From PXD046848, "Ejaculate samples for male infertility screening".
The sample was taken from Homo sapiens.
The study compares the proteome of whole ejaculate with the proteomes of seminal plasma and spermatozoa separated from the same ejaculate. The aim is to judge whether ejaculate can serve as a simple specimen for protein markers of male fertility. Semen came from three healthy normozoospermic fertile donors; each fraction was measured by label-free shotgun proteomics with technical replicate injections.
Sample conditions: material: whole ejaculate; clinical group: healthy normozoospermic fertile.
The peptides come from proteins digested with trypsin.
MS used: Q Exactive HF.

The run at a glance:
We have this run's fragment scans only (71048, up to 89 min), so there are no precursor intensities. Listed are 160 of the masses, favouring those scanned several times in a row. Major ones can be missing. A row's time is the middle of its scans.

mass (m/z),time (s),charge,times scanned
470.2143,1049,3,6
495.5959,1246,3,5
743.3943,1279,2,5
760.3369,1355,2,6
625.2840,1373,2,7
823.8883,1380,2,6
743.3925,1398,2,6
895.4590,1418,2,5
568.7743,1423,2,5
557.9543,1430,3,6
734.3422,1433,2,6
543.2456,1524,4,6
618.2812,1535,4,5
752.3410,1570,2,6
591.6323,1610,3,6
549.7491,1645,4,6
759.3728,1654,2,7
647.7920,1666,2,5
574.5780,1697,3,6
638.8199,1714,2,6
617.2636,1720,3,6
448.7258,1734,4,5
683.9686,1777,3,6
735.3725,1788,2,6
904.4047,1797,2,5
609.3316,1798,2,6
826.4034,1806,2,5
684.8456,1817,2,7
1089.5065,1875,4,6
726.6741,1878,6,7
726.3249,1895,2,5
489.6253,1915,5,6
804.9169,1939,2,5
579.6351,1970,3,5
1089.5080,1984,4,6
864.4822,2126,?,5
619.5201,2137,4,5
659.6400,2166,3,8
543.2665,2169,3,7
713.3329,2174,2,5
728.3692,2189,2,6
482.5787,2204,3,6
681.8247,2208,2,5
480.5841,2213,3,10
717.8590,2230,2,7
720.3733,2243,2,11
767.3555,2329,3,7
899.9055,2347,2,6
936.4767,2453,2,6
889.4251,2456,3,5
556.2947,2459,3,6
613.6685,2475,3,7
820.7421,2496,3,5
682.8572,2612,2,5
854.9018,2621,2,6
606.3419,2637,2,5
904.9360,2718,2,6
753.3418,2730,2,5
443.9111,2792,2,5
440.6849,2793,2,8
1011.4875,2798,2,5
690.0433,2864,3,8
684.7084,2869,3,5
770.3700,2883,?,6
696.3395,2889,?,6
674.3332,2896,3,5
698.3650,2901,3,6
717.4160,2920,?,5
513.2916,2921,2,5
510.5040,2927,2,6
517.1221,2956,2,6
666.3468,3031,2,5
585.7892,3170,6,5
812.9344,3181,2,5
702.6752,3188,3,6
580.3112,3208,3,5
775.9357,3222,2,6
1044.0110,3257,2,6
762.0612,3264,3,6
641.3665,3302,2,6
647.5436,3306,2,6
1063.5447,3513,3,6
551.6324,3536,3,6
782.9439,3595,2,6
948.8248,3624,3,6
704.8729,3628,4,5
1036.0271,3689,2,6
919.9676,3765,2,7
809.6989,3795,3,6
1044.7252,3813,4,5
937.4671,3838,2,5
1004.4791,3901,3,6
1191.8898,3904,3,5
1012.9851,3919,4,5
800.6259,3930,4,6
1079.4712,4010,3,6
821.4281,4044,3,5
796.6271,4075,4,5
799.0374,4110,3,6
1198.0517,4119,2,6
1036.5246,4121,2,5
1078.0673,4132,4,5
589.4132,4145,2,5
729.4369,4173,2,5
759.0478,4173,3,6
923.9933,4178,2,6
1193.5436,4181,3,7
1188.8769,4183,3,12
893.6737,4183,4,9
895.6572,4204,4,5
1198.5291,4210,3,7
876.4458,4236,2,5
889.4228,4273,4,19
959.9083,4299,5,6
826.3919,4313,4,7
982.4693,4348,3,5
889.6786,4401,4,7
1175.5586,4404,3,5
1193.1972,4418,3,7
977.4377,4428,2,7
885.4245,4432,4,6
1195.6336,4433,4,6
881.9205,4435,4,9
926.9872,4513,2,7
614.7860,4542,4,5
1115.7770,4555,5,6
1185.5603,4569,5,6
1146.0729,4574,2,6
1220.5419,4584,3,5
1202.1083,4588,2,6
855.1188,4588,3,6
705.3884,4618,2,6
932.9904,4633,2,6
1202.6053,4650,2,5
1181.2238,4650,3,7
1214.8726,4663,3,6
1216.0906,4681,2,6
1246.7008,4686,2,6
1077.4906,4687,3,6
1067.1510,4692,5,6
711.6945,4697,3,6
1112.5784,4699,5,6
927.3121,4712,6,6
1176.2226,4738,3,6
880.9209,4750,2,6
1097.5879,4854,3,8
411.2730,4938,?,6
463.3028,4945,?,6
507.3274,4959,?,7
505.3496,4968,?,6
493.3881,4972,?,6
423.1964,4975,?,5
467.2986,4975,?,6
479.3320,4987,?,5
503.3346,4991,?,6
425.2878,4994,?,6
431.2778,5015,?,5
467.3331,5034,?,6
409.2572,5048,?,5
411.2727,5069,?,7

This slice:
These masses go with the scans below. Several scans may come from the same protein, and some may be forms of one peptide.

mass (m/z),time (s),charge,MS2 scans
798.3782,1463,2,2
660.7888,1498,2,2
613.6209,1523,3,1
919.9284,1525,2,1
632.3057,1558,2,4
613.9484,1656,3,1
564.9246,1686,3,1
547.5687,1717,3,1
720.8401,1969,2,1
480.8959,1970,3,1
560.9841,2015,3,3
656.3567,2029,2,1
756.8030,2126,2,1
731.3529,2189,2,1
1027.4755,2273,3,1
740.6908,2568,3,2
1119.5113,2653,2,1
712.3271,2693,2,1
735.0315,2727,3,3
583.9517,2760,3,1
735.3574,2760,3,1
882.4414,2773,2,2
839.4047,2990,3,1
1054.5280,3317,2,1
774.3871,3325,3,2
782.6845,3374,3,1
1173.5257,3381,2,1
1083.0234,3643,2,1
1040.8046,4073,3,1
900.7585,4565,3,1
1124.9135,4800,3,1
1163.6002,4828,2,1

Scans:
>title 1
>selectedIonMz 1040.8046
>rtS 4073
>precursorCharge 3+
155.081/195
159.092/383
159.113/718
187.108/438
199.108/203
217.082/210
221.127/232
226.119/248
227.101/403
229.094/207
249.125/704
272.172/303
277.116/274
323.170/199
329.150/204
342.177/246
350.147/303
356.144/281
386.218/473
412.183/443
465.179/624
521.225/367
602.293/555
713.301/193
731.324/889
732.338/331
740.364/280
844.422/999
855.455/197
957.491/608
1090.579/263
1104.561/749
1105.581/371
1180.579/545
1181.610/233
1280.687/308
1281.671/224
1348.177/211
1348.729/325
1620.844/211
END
Leading candidate: not identified

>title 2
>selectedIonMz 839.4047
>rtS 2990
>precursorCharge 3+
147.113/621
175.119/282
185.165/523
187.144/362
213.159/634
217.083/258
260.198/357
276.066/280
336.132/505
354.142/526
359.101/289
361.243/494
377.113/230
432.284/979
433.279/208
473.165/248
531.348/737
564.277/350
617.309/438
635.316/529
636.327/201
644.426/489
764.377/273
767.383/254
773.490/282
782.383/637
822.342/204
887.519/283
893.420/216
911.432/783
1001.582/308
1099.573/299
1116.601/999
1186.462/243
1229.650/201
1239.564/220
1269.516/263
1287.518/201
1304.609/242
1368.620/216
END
Leading candidate: ESHPLAFEC[+57.0215]DTLDNNEIVATIK
Estimated probability: 0.99
Other candidates: none
Peak annotations: y1 at 147.113; internal IV-CO at 185.165; internal IV at 213.159; b2 at 217.083; y2 at 260.198; internal C[+57.0215]D at 276.066; b3-H2O at 336.132; b3 at 354.142; internal C[+57.0215]DT-H2O at 359.101; y3 at 361.243; internal C[+57.0215]DT at 377.113; y4 at 432.284; internal DNNE at 473.165; y5 at 531.348; b5 at 564.277; b6-H2O at 617.309; b6 at 635.316; y6 at 644.426; b7-H2O at 764.377; y20³⁺ at 767.383; y7 at 773.490; b7 at 782.383; y8 at 887.519; b8-H2O at 893.420; b8 at 911.432; y9 at 1001.582; y10-NH3 at 1099.573; y10 at 1116.601; b10 at 1186.462; y11 at 1229.650; b11-H2O at 1269.516; b11 at 1287.518

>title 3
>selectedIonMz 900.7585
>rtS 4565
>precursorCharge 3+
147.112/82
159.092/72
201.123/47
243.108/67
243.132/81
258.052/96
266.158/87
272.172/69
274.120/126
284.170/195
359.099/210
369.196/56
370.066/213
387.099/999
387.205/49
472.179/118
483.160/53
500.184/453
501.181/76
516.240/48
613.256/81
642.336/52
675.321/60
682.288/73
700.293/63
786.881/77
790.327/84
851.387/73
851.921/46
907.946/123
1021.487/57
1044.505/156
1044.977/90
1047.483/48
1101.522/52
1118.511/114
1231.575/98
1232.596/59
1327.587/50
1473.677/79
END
Leading candidate: C[+57.0215]N[-17.0265]ELLSWLEVNQLAEKDEFDHK
Estimated probability: 0.75
Other candidates: another sequence or form 0.25
Peak annotations: y1 at 147.112; immonium W at 159.092; internal LS at 201.123; internal NQ at 243.108; internal EL at 243.132; b2 at 258.052; y2-H2O at 266.158; y2 at 284.170; a3 at 359.099; b3-NH3 at 370.066; b3 at 387.099; b4-NH3 at 483.160; b4 at 500.184; internal SWLE at 516.240; b5 at 613.256; y5 at 675.321; b6-H2O at 682.288; b6 at 700.293; y13²⁺ at 786.881; y6 at 790.327; y14²⁺ at 851.387; y15²⁺ at 907.946; y17²⁺ at 1044.505; y8 at 1047.483; y9 at 1118.511; y10 at 1231.575; y12 at 1473.677

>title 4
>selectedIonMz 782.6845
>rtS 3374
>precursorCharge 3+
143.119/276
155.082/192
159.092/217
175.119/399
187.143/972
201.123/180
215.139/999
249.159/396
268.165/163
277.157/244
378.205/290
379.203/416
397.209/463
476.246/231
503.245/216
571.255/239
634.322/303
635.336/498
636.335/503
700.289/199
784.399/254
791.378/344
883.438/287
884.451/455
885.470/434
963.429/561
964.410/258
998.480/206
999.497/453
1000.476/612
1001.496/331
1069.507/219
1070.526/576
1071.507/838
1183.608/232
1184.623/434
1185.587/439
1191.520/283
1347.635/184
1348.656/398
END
Leading candidate: E[+14.0157]C[+57.0215]PGIEPVC[+57.0215]VDLGDWEATER
Estimated probability: 0.35
Other candidates: another sequence or form 0.65
Peak annotations: immonium W at 159.092; y1 at 175.119; y4 at 476.246; b5 at 571.255; b6 at 700.289; y6 at 791.378; y8 at 963.429; y10 at 1191.520

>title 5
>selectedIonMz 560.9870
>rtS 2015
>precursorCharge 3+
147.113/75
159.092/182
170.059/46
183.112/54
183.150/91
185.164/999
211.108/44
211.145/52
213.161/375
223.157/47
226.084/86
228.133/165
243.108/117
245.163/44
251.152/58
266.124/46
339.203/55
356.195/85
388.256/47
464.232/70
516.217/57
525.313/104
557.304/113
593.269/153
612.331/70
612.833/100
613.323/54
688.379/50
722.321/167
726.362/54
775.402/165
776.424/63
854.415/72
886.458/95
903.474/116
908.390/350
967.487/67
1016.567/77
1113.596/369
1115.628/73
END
Leading candidate: LVLNQPLQSYHQLK
Estimated probability: 0.99
Other candidates: none
Peak annotations: y1 at 147.113; internal PL-CO at 183.150; a2 at 185.164; internal PL at 211.145; b2 at 213.161; internal LN at 228.133; internal NQ at 243.108; internal HQ at 266.124; internal QPL at 339.203; internal LNQ at 356.195; y3 at 388.256; y4 at 525.313; y9²⁺ at 557.304; y10-H2O²⁺ at 612.331; y10-NH3²⁺ at 612.833; y5 at 688.379; internal PLQSYH at 726.362; y6 at 775.402; y7-NH3 at 886.458; y7 at 903.474; y8 at 1016.567; y9 at 1113.596

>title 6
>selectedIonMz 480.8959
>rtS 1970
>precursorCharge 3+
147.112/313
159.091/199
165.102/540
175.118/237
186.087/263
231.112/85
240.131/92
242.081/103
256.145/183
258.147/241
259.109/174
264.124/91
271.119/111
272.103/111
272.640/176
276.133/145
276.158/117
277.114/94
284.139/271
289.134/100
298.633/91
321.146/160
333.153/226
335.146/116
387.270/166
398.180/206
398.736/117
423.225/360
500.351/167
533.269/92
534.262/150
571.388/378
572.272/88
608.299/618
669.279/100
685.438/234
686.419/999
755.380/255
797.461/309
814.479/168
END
Leading candidate: C[+57.0215]KPWNFGQFEK
Estimated probability: 0.99
Other candidates: none
Peak annotations: y1 at 147.112; immonium W at 159.091; y2-H2O at 258.147; b2-H2O at 271.119; b2-NH3 at 272.103; y2 at 276.158; b2 at 289.134; b5-NH3²⁺ at 335.146; y3 at 423.225; y4-H2O at 533.269; y4-NH3 at 534.262; b4 at 572.272; y5 at 608.299; b5-NH3 at 669.279; y6 at 755.380

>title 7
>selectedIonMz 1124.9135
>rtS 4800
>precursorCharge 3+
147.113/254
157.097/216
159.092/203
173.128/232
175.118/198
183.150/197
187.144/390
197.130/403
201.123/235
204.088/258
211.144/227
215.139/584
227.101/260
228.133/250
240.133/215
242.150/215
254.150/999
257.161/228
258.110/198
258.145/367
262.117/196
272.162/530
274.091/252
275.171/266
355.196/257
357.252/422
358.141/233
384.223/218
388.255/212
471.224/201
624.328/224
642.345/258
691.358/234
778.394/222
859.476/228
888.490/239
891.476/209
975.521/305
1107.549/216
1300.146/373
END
Leading candidate: LTGLTSSIPEMILGHLFSQEELSGNSELIQK via the M+1 peak
Estimated probability: 0.85
Other candidates: another sequence or form 0.15
Peak annotations: y1 at 147.113; internal SI-CO at 173.128; internal IP-CO at 183.150; a2 at 187.144; b2-H2O at 197.130; internal SI at 201.123; internal IP at 211.144; b2 at 215.139; internal PE at 227.101; internal IQ at 242.150; b3-H2O at 254.150; y2-H2O at 257.161; internal QE at 258.110; y2-NH3 at 258.145; b3 at 272.162; y2 at 275.171; internal PEM at 358.141; y3 at 388.255; internal IPEM at 471.224; b7-H2O at 642.345; y8 at 888.490; y9 at 975.521; y23²⁺ at 1300.146

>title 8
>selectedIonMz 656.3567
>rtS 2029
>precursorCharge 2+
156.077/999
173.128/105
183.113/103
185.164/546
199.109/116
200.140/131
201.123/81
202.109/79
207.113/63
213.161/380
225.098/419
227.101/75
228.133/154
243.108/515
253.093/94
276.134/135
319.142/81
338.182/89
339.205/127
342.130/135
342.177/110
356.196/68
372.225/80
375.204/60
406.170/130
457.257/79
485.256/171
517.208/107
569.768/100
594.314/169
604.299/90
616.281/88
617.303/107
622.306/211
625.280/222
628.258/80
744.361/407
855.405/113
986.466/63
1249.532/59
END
Relative to scan 5, the neutral mass is about 369.24 Da lighter. Shared peaks include that scan's b2. Shifted by that mass: scan 5's y4 to 156.077 (y1 here), y5 to 319.142 (y2 here), y6 to 406.170 (y3 here), y9 to 744.361 (y6 here).
Leading candidate: LVLNQPLQSYH
Estimated probability: 0.99
Other candidates: none
Peak annotations: y1 at 156.077; a2 at 185.164; internal LN-CO at 200.140; b2 at 213.161; internal LN at 228.133; internal NQ at 243.108; y2 at 319.142; internal QPL at 339.205; y3 at 406.170; y4-NH3 at 517.208; y6 at 744.361; y7-NH3 at 855.405; y8 at 986.466

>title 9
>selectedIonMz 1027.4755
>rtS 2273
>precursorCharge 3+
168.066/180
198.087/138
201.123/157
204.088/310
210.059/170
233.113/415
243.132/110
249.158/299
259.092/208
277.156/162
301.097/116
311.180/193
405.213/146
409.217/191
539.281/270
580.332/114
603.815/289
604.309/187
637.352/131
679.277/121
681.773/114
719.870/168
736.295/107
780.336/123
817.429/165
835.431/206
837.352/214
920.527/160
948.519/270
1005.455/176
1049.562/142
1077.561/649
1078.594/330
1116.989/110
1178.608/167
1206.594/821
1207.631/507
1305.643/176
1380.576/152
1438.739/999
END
Leading candidate: LYQGGC[+57.0215]TGPAC[+57.0215]GTGYVPGRPATGPTIEEVD
Estimated probability: 0.90
Other candidates: none
Peak annotations: y2 at 233.113; a2 at 249.158; b2 at 277.156; b3 at 405.213; b6 at 679.277; y14²⁺ at 719.870; b7 at 780.336; b8 at 837.352; b10 at 1005.455; b14 at 1380.576; y14 at 1438.739

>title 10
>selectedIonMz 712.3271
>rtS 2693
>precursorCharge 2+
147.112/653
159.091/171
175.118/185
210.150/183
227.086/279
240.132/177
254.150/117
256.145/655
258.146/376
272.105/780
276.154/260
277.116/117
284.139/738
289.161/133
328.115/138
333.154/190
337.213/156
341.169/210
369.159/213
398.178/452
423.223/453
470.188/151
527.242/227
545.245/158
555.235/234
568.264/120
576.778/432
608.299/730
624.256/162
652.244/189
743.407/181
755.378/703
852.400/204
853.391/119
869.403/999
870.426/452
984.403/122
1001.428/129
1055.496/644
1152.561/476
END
Against scan 6, this peptide measures about 17.03 Da lighter. The peaks in common include that scan's y1, y2, y3, y5 and y6. Shifted by that mass: scan 6's b2 to 272.105, b4 to 555.235.
Leading candidate: C[+39.9949]KPWNFGQFEK
Estimated probability: 0.75
Other candidates: another sequence or form 0.25
Peak annotations: y1 at 147.112; immonium W at 159.091; internal PW-CO at 256.145; y2-H2O at 258.146; b2 at 272.105; y2 at 276.154; internal FE at 277.116; internal PW at 284.139; internal FGQ at 333.154; a3 at 341.169; b3 at 369.159; internal PWN at 398.178; y3 at 423.223; a4 at 527.242; b4 at 555.235; y9-NH3²⁺ at 568.264; y9²⁺ at 576.778; y5 at 608.299; b5-NH3 at 652.244; y6 at 755.378; y7-NH3 at 852.400; y7 at 869.403; b8-NH3 at 984.403; b8 at 1001.428; y8 at 1055.496; y9 at 1152.561

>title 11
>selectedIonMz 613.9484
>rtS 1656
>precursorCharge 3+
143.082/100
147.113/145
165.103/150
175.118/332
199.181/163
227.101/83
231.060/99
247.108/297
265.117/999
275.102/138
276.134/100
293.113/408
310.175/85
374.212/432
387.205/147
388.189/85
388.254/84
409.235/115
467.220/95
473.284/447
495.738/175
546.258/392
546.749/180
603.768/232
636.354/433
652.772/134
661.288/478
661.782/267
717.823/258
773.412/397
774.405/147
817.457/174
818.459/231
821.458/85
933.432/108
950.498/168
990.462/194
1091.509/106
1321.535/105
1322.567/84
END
Leading candidate: EYILN[+0.9840]DTGC[+57.0215]HYVGAAR
Estimated probability: 0.40
Other candidates: another sequence or form 0.60
Peak annotations: internal AA at 143.082; y1 at 175.118; internal N[+0.9840]D at 231.060; a2 at 265.117; b2-H2O at 275.102; b2 at 293.113; y4 at 374.212; y7²⁺ at 387.205; b3-H2O at 388.189; y8²⁺ at 467.220; y5 at 473.284; y9²⁺ at 495.738; y10²⁺ at 546.258; y11²⁺ at 603.768; y6 at 636.354; y12-NH3²⁺ at 652.772; y12²⁺ at 661.288; y13²⁺ at 717.823; y7 at 773.412; y8 at 933.432; y9 at 990.462; y10 at 1091.509; y12 at 1321.535

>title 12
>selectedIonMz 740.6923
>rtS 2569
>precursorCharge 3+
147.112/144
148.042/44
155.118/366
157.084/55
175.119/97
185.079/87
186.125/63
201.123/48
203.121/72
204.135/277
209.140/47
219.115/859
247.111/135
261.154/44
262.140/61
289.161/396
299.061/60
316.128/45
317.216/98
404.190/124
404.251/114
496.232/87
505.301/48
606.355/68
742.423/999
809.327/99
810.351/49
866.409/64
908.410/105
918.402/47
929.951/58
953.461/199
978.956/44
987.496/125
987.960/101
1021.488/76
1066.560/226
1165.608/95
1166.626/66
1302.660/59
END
Leading candidate: M[+15.9949]VN[+0.9840]GQEELHVISMETTSIGK
Estimated probability: 0.85
Other candidates: M[+15.9949]VNGQEELHVISMETTSIGK via the M+1 peak 0.05
Peak annotations for the leading candidate: y1 at 147.112; y2-H2O at 186.125; internal IS at 201.123; y2 at 204.135; a2 at 219.115; b2 at 247.111; y3 at 317.216; y4 at 404.251; y5 at 505.301; y6 at 606.355; b8 at 918.402; y17²⁺ at 929.951; y9 at 953.461; y18-NH3²⁺ at 978.956; y18²⁺ at 987.496; y10 at 1066.560; y11 at 1165.608; y12 at 1302.660

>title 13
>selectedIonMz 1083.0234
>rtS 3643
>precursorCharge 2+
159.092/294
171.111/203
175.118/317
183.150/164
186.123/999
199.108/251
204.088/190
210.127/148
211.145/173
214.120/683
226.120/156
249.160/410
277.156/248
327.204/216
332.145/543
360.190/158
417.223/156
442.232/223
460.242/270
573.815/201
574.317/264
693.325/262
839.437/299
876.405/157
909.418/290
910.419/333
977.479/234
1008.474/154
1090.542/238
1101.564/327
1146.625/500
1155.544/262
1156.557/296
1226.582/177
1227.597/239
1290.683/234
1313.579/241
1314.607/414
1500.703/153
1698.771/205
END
Leading candidate: NVLDC[+57.0215]C[+57.0215]ISLLTESSLKPTD
Estimated probability: 0.90
Other candidates: none
Peak annotations: a2 at 186.123; b2 at 214.120; b3 at 327.204; y3 at 332.145; b4 at 442.232; y4 at 460.242; y9 at 977.479; y12 at 1290.683

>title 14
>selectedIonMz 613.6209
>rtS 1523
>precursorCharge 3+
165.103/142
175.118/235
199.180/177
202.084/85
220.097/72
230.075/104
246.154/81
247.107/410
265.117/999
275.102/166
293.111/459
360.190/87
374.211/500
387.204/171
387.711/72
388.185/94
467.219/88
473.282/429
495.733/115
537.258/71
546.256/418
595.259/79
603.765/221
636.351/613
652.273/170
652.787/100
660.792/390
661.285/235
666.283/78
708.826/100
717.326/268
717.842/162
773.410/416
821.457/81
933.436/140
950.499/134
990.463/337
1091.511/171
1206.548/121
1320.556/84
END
Leading candidate: EYILNDTGC[+57.0215]HYVGAAR
Estimated probability: 0.99
Other candidates: none
Peak annotations: y1 at 175.118; internal ND-CO at 202.084; internal ND at 230.075; y2 at 246.154; a2 at 265.117; b2-H2O at 275.102; b2 at 293.111; y4 at 374.211; y7²⁺ at 387.204; b3-H2O at 388.185; y8²⁺ at 467.219; y5 at 473.282; y9²⁺ at 495.733; y10-H2O²⁺ at 537.258; y10²⁺ at 546.256; y11-NH3²⁺ at 595.259; y11²⁺ at 603.765; y6 at 636.351; y12-NH3²⁺ at 652.273; y12²⁺ at 660.792; y13-NH3²⁺ at 708.826; y13²⁺ at 717.326; y7 at 773.410; y8 at 933.436; y9 at 990.463; y10 at 1091.511; y11 at 1206.548; y12 at 1320.556

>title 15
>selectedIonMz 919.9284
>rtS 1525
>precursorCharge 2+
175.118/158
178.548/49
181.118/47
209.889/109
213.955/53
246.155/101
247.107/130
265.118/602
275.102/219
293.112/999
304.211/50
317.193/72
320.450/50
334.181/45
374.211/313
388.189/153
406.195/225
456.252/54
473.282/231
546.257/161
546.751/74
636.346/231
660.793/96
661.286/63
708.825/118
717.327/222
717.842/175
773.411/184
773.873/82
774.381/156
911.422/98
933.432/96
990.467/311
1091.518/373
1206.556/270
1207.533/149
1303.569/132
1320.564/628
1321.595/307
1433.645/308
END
The same neutral mass as scan 14, in a different charge state and at about the same time. The peaks in common include scan 14's y8, y9, y10, y10²⁺, y11, y12, y12²⁺ and y13²⁺.
Leading candidate: EYILNDTGC[+57.0215]HYVGAAR
Estimated probability: 0.99
Other candidates: none
Peak annotations: y1 at 175.118; y2 at 246.155; a2 at 265.118; b2-H2O at 275.102; b2 at 293.112; y3 at 317.193; y4 at 374.211; b3-H2O at 388.189; b3 at 406.195; y5-NH3 at 456.252; y5 at 473.282; y10²⁺ at 546.257; y6 at 636.346; y12²⁺ at 660.793; y13-NH3²⁺ at 708.825; y13²⁺ at 717.327; y7 at 773.411; y14²⁺ at 773.873; prec-NH3²⁺ at 911.422; y8 at 933.432; y9 at 990.467; y10 at 1091.518; y11 at 1206.556; y12-NH3 at 1303.569; y12 at 1320.564; y13 at 1433.645

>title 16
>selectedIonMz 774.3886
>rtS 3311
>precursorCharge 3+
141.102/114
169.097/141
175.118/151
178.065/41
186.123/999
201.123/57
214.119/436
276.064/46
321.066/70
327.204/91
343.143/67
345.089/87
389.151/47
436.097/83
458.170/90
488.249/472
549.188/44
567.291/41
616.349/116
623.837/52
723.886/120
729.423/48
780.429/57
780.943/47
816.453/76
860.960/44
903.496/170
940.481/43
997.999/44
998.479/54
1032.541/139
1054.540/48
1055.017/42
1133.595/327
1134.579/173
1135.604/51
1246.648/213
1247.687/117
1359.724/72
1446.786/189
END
Compared with scan 13, this peptide measures about 156.11 Da heavier. Shared peaks include scan 13's b2 and b3. Moved by the same mass: that scan's y3 to 488.249 (y4 here), y4 to 616.349 (y5 here), y9 to 1133.595 (y10 here), y12 to 1446.786 (y13 here).
Leading candidate: NVLDC[+57.0215]C[+57.0215]ISLLTESSLKPTDR
Estimated probability: 0.99
Other candidates: none
Peak annotations: y1 at 175.118; a2 at 186.123; internal IS at 201.123; b2 at 214.119; internal DC[+57.0215] at 276.064; b3 at 327.204; internal LDC[+57.0215] at 389.151; internal DC[+57.0215]C[+57.0215] at 436.097; y4 at 488.249; y10²⁺ at 567.291; y5 at 616.349; y11²⁺ at 623.837; y13²⁺ at 723.886; y6 at 729.423; y14²⁺ at 780.429; y7 at 816.453; y8 at 903.496; y16²⁺ at 940.481; y17²⁺ at 997.999; y9 at 1032.541; y18²⁺ at 1054.540; y10 at 1133.595; y11 at 1246.648; y12 at 1359.724; y13 at 1446.786

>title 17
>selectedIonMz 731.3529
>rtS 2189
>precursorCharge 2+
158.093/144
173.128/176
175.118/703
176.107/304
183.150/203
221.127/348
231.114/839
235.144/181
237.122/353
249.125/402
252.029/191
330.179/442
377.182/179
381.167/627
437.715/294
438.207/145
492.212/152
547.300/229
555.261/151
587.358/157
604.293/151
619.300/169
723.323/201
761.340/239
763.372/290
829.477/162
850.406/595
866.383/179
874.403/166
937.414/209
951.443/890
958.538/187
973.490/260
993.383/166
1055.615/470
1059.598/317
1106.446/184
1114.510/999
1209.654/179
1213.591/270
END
Leading candidate: FTVYTSSELQMR
Estimated probability: 0.99
Other candidates: none
Peak annotations: y1-NH3 at 158.093; y1 at 175.118; a2 at 221.127; b2-H2O at 231.114; b2 at 249.125; b3-H2O at 330.179; y4 at 547.300; y6 at 763.372; y7 at 850.406; y8 at 951.443; y9 at 1114.510; y10 at 1213.591

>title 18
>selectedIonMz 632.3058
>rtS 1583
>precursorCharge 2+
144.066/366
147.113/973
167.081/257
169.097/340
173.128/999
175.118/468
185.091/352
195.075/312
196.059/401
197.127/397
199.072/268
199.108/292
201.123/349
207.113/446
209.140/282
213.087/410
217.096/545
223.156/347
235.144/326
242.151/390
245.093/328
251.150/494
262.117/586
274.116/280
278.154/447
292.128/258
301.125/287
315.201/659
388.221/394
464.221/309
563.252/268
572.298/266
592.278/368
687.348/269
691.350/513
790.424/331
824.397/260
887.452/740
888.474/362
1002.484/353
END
Leading candidate: FNDPVVQADMK
Estimated probability: 0.99
Other candidates: none
Peak annotations: y1 at 147.113; b2-NH3 at 245.093; b2 at 262.117; y2 at 278.154; y4 at 464.221; y5 at 592.278; y6 at 691.350; y7 at 790.424; y8 at 887.452; y9 at 1002.484

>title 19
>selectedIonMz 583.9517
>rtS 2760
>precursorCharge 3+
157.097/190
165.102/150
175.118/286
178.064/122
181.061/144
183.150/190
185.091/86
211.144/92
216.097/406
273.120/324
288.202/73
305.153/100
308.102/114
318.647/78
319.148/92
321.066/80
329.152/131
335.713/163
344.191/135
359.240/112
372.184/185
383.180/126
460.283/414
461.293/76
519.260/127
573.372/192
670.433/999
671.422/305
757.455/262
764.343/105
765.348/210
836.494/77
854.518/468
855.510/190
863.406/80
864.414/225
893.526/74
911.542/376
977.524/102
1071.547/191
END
Leading candidate: SQGVFC[+57.0215]C[+57.0215]GPSPLTAIR
Estimated probability: 0.99
Other candidates: none
Peak annotations: internal GV at 157.097; y1 at 175.118; internal PL-CO at 183.150; internal PS at 185.091; internal PL at 211.144; b2 at 216.097; b3 at 273.120; y2 at 288.202; internal C[+57.0215]C[+57.0215] at 321.066; y6²⁺ at 335.713; a4 at 344.191; y3 at 359.240; b4 at 372.184; y4 at 460.283; b5 at 519.260; y5 at 573.372; y6 at 670.433; y7 at 757.455; y8-H2O at 836.494; y8 at 854.518; y9-H2O at 893.526; y9 at 911.542; y10 at 1071.547

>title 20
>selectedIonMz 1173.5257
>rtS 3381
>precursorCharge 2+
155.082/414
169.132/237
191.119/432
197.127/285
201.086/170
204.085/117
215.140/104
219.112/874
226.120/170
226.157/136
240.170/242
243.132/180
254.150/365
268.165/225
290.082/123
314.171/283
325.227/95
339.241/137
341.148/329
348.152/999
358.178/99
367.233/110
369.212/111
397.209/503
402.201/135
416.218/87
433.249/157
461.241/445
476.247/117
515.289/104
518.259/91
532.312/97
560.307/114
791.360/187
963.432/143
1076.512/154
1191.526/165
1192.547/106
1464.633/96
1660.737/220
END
Leading candidate: EC[+57.0215]PGIEPVC[+71.0371]VDLGDWEATER
Estimated probability: 0.40
Other candidates: another sequence or form 0.60
Peak annotations: b2 at 290.082; y4 at 476.247; y6 at 791.360; y8 at 963.432; y9 at 1076.512; y10 at 1191.526; y12 at 1464.633; y14 at 1660.737

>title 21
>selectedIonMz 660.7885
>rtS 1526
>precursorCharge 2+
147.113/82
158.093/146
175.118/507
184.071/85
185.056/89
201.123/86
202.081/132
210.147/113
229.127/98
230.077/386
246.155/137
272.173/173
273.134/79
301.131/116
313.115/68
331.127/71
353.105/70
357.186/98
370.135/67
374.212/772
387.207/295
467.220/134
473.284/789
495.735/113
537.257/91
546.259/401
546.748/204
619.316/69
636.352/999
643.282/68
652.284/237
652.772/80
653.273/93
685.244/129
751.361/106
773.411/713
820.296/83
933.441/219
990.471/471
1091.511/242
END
Compared with scan 14, the neutral mass is about 518.28 Da lighter. The peaks in common include scan 14's y7, y7²⁺, y8, y8²⁺, y9, y9²⁺, y10 and y10²⁺.
Leading candidate: NDTGC[+57.0215]HYVGAAR
Estimated probability: 0.99
Other candidates: none
Peak annotations: y1-NH3 at 158.093; y1 at 175.118; a2 at 202.081; y2-NH3 at 229.127; b2 at 230.077; y2 at 246.155; internal HY-CO at 273.134; internal HY at 301.131; b3-H2O at 313.115; b3 at 331.127; y4-NH3 at 357.186; b4-H2O at 370.135; y4 at 374.212; y7²⁺ at 387.207; y8²⁺ at 467.220; y5 at 473.284; y9²⁺ at 495.735; y10-H2O²⁺ at 537.257; y10²⁺ at 546.259; y6-NH3 at 619.316; y6 at 636.352; prec-NH3²⁺ at 652.284; b6 at 685.244; y7 at 773.411; y8 at 933.441; y9 at 990.471; y10 at 1091.511

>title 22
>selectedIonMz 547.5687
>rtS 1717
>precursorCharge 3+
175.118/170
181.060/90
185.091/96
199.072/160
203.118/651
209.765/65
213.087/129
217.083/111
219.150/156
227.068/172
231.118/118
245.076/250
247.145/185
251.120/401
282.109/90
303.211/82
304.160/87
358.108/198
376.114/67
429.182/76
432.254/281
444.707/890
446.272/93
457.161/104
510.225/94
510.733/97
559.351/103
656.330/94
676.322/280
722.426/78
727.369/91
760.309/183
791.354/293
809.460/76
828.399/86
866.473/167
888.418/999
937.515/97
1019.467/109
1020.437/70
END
Leading candidate: EDMVFMPDEDERK
Estimated probability: 0.99
Other candidates: none
Peak annotations: internal PD-CO at 185.091; internal PD at 213.087; a2 at 217.083; internal VF-CO at 219.150; b2-H2O at 227.068; internal MV at 231.118; b2 at 245.076; internal VF at 247.145; y2 at 303.211; b3-H2O at 358.108; b3 at 376.114; y3 at 432.254; y7²⁺ at 444.707; y8²⁺ at 510.225; y5 at 676.322; y6 at 791.354; y7 at 888.418

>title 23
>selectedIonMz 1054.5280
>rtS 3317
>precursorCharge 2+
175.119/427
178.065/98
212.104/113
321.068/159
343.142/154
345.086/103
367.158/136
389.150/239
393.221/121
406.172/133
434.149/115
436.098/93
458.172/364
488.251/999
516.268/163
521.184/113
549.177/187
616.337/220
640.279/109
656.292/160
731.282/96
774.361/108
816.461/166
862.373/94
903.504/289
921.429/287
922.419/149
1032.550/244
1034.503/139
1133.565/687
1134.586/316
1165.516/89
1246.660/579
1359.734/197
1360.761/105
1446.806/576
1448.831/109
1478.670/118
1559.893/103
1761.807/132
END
Relative to scan 16, this peptide measures about 213.10 Da lighter. Recurring here: that scan's y4, y5, y7, y8, y9, y11, y12 and y13.
Leading candidate: LDC[+57.0215]C[+57.0215]ISLLTESSLKPTDR
Estimated probability: 0.99
Other candidates: none
Peak annotations: y1 at 175.119; internal C[+57.0215]C[+57.0215] at 321.068; b3 at 389.150; internal DC[+57.0215]C[+57.0215] at 436.098; y4 at 488.251; a4 at 521.184; b4 at 549.177; y5 at 616.337; b6-H2O at 731.282; y7 at 816.461; b7 at 862.373; y8 at 903.504; y9 at 1032.550; y10 at 1133.565; y11 at 1246.660; y12 at 1359.734; y13 at 1446.806; y14 at 1559.893

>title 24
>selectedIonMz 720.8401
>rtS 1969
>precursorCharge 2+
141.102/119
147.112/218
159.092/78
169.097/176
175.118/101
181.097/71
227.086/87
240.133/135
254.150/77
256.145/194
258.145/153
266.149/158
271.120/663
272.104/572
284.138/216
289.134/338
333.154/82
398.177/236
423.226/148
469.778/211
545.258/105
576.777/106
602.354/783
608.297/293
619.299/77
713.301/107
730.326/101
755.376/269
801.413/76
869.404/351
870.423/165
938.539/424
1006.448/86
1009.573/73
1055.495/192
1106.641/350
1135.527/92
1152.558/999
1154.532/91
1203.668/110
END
The same neutral mass as scan 6, in a different charge state and at about the same time. Recurring here: scan 6's b2, y1, y3, y5 and y6.
Leading candidate: C[+57.0215]KPWNFGQFEK
Estimated probability: 0.99
Other candidates: none
Peak annotations: y1 at 147.112; immonium W at 159.092; internal PW-CO at 256.145; y2-H2O at 258.145; b2-H2O at 271.120; b2-NH3 at 272.104; internal PW at 284.138; b2 at 289.134; internal FGQ at 333.154; y3 at 423.226; y9²⁺ at 576.777; y5 at 608.297; internal PWNFGQ at 730.326; y6 at 755.376; y7 at 869.404; y8 at 1055.495; y9-NH3 at 1135.527; y9 at 1152.558

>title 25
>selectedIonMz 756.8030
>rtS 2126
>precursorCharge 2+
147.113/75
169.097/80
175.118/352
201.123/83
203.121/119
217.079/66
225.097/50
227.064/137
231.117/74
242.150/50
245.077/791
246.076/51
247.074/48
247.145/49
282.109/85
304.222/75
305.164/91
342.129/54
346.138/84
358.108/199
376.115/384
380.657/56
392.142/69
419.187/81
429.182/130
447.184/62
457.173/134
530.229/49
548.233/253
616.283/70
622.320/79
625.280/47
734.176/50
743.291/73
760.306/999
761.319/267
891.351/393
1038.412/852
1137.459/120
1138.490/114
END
Against scan 22, the neutral mass is about 128.09 Da lighter. Shared peaks include scan 22's b2 and b3. Shifted by that mass, divided by the ion's charge: that scan's y2 to 175.118 (y1 here), y5 to 548.233 (y4 here), y7²⁺ to 380.657 (y6²⁺ here).
Leading candidate: EDMVFMPDEDER
Estimated probability: 0.99
Other candidates: none
Peak annotations: y1 at 175.118; internal MV-CO at 203.121; a2 at 217.079; b2-H2O at 227.064; internal MV at 231.117; b2 at 245.077; internal DM at 247.074; internal VF at 247.145; internal PDE at 342.129; b3-H2O at 358.108; b3 at 376.115; y6²⁺ at 380.657; y3 at 419.187; b4-H2O at 457.173; y4 at 548.233; y6 at 760.306; y7 at 891.351; y8 at 1038.412

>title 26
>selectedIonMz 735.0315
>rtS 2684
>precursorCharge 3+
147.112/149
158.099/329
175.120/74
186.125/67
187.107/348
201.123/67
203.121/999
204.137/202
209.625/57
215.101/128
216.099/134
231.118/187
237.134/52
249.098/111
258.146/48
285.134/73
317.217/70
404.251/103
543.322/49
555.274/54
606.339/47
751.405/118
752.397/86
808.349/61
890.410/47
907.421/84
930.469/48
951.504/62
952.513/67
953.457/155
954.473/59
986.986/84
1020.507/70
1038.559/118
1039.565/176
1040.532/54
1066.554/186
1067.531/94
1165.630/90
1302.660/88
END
Relative to scan 12, the neutral mass is about 16.98 Da lighter. Shared peaks include that scan's y1, y2, y3, y4, y9, y10, y11 and y12.
Leading candidate: MVNGQEELHVISMETTSIGK
Estimated probability: 0.99
Other candidates: none
Peak annotations: y1 at 147.112; y2-H2O at 186.125; y2-NH3 at 187.107; internal IS at 201.123; a2 at 203.121; y2 at 204.137; b2 at 231.118; internal HV at 237.134; internal SIG at 258.146; y3 at 317.217; y4 at 404.251; y6 at 606.339; y9 at 953.457; y18²⁺ at 986.986; y10 at 1066.554; y11 at 1165.630; y12 at 1302.660

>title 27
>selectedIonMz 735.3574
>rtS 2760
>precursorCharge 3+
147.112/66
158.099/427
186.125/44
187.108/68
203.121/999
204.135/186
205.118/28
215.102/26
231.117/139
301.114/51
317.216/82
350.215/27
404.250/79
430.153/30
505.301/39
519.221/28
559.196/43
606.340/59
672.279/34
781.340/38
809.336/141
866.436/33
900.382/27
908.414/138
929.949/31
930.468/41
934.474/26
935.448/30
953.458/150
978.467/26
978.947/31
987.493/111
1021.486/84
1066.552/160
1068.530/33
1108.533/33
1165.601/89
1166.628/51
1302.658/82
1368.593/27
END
Compared with scan 26, the neutral mass is about 0.98 Da heavier. Shared peaks include scan 26's y1, y2, y3, y4, y6, y9, y10 and y12. Shifted by that mass, divided by the ion's charge: scan 26's y18²⁺ to 987.493.
Leading candidate: MVN[+0.9840]GQEELHVISMETTSIGK
Estimated probability: 0.75
Other candidates: MVNGQ[+0.9840]EELHVISMETTSIGK 0.20
Peak annotations for the leading candidate: y1 at 147.112; y2-H2O at 186.125; y2-NH3 at 187.108; a2 at 203.121; y2 at 204.135; internal VN[+0.9840] at 215.102; b2 at 231.117; internal N[+0.9840]GQ at 301.114; y3 at 317.216; internal LHV at 350.215; y4 at 404.250; internal N[+0.9840]GQE at 430.153; y5 at 505.301; y6 at 606.340; y8 at 866.436; y17²⁺ at 929.949; y9-H2O at 935.448; y9 at 953.458; y18-H2O²⁺ at 978.467; y18-NH3²⁺ at 978.947; y18²⁺ at 987.493; y10 at 1066.552; y11 at 1165.601; y12 at 1302.658

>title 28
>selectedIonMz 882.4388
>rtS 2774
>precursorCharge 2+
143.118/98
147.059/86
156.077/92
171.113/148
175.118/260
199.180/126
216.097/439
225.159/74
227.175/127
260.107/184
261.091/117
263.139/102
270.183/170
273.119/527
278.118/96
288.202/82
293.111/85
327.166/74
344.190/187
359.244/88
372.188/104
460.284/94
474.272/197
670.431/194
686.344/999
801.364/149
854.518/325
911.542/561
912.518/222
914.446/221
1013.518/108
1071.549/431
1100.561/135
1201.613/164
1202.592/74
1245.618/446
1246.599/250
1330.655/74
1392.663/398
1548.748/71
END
Relative to scan 19, the neutral mass is about 14.03 Da heavier. Shared peaks include scan 19's y1, y2, y3, y4, y6, y8, y9 and y10.
Leading candidate: SQGVFC[+71.0371]C[+57.0215]GPSPLTAIR
Estimated probability: 0.90
Other candidates: none
Peak annotations: y1 at 175.118; b2 at 216.097; b3 at 273.119; y2 at 288.202; a4 at 344.190; y3 at 359.244; b4 at 372.188; y4 at 460.284; y6 at 670.431; y8 at 854.518; y9 at 911.542; y10 at 1071.549; y11 at 1245.618; y12 at 1392.663; y14 at 1548.748

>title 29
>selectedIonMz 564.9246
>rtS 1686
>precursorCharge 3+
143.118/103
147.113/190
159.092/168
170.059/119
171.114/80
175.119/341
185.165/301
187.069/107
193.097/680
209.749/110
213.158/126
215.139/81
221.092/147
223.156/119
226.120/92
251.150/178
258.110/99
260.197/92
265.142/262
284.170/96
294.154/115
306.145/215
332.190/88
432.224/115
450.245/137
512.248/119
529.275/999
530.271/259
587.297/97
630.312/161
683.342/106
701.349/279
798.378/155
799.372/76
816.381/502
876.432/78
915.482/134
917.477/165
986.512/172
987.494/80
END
Leading candidate: GYDGWQAVDATPQER
Estimated probability: 0.99
Other candidates: none
Peak annotations: internal AV-CO at 143.118; immonium W at 159.092; internal AV at 171.114; y1 at 175.119; internal DA at 187.069; a2 at 193.097; b2 at 221.092; internal PQ at 226.120; internal QE at 258.110; y4²⁺ at 265.142; y3 at 432.224; y4-NH3 at 512.248; y4 at 529.275; y5 at 630.312; y6-H2O at 683.342; y6 at 701.349; y7-H2O at 798.378; y7-NH3 at 799.372; y7 at 816.381

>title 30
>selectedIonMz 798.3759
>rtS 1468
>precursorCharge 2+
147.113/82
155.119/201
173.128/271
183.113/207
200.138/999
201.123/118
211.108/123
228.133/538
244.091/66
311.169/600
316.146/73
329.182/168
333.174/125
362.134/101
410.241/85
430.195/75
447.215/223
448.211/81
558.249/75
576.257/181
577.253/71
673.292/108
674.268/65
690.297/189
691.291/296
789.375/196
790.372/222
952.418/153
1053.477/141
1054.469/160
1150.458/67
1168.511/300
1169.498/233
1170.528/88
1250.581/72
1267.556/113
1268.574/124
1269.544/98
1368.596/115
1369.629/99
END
Leading candidate: NLTVDTYVNENGEK
Estimated probability: 0.90
Other candidates: none
Peak annotations: y1 at 147.113; internal TV-CO at 173.128; internal TV-H2O at 183.113; a2 at 200.138; internal TV at 201.123; b2-NH3 at 211.108; b2 at 228.133; internal NE at 244.091; b3-H2O at 311.169; y3-NH3 at 316.146; b3 at 329.182; y3 at 333.174; b4-H2O at 410.241; y4-NH3 at 430.195; y4 at 447.215; y5-H2O at 558.249; y5 at 576.257; y6 at 690.297; y7 at 789.375; b7-NH3 at 790.372; y8 at 952.418; y9 at 1053.477; y10 at 1168.511; y11 at 1267.556; y12 at 1368.596

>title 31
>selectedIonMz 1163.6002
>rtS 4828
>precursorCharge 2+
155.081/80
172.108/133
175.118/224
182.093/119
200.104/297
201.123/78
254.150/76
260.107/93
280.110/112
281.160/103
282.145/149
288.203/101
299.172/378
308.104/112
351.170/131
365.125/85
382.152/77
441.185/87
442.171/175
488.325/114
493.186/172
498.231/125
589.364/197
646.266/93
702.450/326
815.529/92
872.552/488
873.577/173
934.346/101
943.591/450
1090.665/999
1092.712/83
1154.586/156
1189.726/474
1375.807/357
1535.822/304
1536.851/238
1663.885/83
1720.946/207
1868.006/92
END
Leading candidate: QAVC[+57.0215]FGQC[+57.0215]WVFAGILTTVLR
Estimated probability: 0.99
Other candidates: none
Peak annotations: a2 at 172.108; y1 at 175.118; b2-H2O at 182.093; b2 at 200.104; internal TV at 201.123; internal VC[+57.0215] at 260.107; internal C[+57.0215]F-CO at 280.110; b3-H2O at 281.160; b3-NH3 at 282.145; y2 at 288.203; b3 at 299.172; internal C[+57.0215]F at 308.104; internal C[+57.0215]FG at 365.125; b4-H2O at 441.185; b4-NH3 at 442.171; y4 at 488.325; internal C[+57.0215]FGQ at 493.186; y5 at 589.364; b6-NH3 at 646.266; y6 at 702.450; y7 at 815.529; y8 at 872.552; b8-NH3 at 934.346; y9 at 943.591; y10 at 1090.665; prec-H2O²⁺ at 1154.586; y11 at 1189.726; y12 at 1375.807; y13 at 1535.822; y14 at 1663.885; y15 at 1720.946; y16 at 1868.006

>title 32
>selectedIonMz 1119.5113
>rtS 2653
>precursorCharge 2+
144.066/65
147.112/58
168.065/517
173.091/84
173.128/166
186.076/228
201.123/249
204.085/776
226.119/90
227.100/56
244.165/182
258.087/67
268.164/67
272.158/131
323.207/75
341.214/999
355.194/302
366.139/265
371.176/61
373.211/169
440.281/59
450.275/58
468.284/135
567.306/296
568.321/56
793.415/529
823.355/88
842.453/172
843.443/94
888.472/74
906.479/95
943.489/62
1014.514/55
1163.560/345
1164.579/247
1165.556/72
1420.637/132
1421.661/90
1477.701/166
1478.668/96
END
Leading candidate: SLATLC[+57.0215]DGPC[+57.0215]PC[+57.0215]LPEPEPPK
Estimated probability: 0.99
Other candidates: none
Peak annotations: y1 at 147.112; internal AT at 173.091; a2 at 173.128; b2 at 201.123; internal PE at 227.100; y2 at 244.165; internal PC[+57.0215] at 258.087; b3 at 272.158; y3-H2O at 323.207; y3 at 341.214; b4-H2O at 355.194; b4 at 373.211; b5-H2O at 468.284; y5 at 567.306; y7 at 793.415; y8-H2O at 888.472; y8 at 906.479; y10 at 1163.560; y12 at 1420.637; y13 at 1477.701

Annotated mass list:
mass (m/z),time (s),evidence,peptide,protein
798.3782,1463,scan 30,NLTVDTYVNENGEK,TGM4
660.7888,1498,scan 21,NDTGC[+57.0215]HYVGAAR,TGM4
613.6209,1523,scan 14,EYILNDTGC[+57.0215]HYVGAAR,TGM4
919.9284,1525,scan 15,EYILNDTGC[+57.0215]HYVGAAR,TGM4
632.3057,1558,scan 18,FNDPVVQADMK,HSPA1L
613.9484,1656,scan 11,EYILN[+0.9840]DTGC[+57.0215]HYVGAAR (only a guess),"TGM4, if the peptide is right"
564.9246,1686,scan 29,GYDGWQAVDATPQER,TGM4
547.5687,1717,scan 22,EDMVFMPDEDERK,TGM4
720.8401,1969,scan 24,C[+57.0215]KPWNFGQFEK,TGM4
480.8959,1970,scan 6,C[+57.0215]KPWNFGQFEK,TGM4
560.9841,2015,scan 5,LVLNQPLQSYHQLK,TGM4
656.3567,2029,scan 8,LVLNQPLQSYH,TGM4
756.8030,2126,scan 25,EDMVFMPDEDER,TGM4
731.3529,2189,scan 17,FTVYTSSELQMR,SPACA1
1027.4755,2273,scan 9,LYQGGC[+57.0215]TGPAC[+57.0215]GTGYVPGRPATGPTIEEVD,HSPA1L
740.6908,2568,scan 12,M[+15.9949]VN[+0.9840]GQEELHVISMETTSIGK,TGM4
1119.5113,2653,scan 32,SLATLC[+57.0215]DGPC[+57.0215]PC[+57.0215]LPEPEPPK,SPOCK1
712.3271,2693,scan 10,C[+39.9949]KPWNFGQFEK (uncertain),"TGM4, if the peptide is right"
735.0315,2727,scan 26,MVNGQEELHVISMETTSIGK,TGM4
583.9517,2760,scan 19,SQGVFC[+57.0215]C[+57.0215]GPSPLTAIR,TGM4
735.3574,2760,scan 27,MVN[+0.9840]GQEELHVISMETTSIGK (site uncertain),TGM4
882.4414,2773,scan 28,SQGVFC[+71.0371]C[+57.0215]GPSPLTAIR,TGM4
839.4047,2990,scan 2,ESHPLAFEC[+57.0215]DTLDNNEIVATIK,SPACA1
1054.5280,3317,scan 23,LDC[+57.0215]C[+57.0215]ISLLTESSLKPTDR,TGM4
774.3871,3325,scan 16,NVLDC[+57.0215]C[+57.0215]ISLLTESSLKPTDR,TGM4
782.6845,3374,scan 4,E[+14.0157]C[+57.0215]PGIEPVC[+57.0215]VDLGDWEATER (only a guess),"DCXR, if the peptide is right"
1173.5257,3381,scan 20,EC[+57.0215]PGIEPVC[+71.0371]VDLGDWEATER (only a guess),"DCXR, if the peptide is right"
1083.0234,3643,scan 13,NVLDC[+57.0215]C[+57.0215]ISLLTESSLKPTD,TGM4
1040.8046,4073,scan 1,unknown,-
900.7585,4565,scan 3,C[+57.0215]N[-17.0265]ELLSWLEVNQLAEKDEFDHK (uncertain),"HSPA1L, if the peptide is right"
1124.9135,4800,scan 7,LTGLTSSIPEMILGHLFSQEELSGNSELIQK via the M+1 peak,NDRG2
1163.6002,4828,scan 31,QAVC[+57.0215]FGQC[+57.0215]WVFAGILTTVLR,TGM4

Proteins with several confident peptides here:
- Scans 2 and 17: 2 peptides of Sperm acrosome membrane-associated protein 1 (SPACA1, Q9HBV2). These scans cover residues 175-208 of its 294 residues.
- Scans 5, 6, 8, 12, 13, 14, 15, 16, 19, 21, 22, 23, 24, 25, 26, 27, 28, 29, 30 and 31: 15 peptides of Protein-glutamine gamma-glutamyltransferase 4 (TGM4, P49221). These scans cover residues 46-59, 144-172, 176-206, 261-280, 301-314, 342-372 and 400-419 of its 684 residues. Scans 10 and 11 may belong here too.
- Scans 9 and 18: 2 peptides of Heat shock 70 kDa protein 1-like (HSPA1L, P34931). These scans cover residues 80-90 and 612-641 of its 641 residues. Scan 3 may belong here too.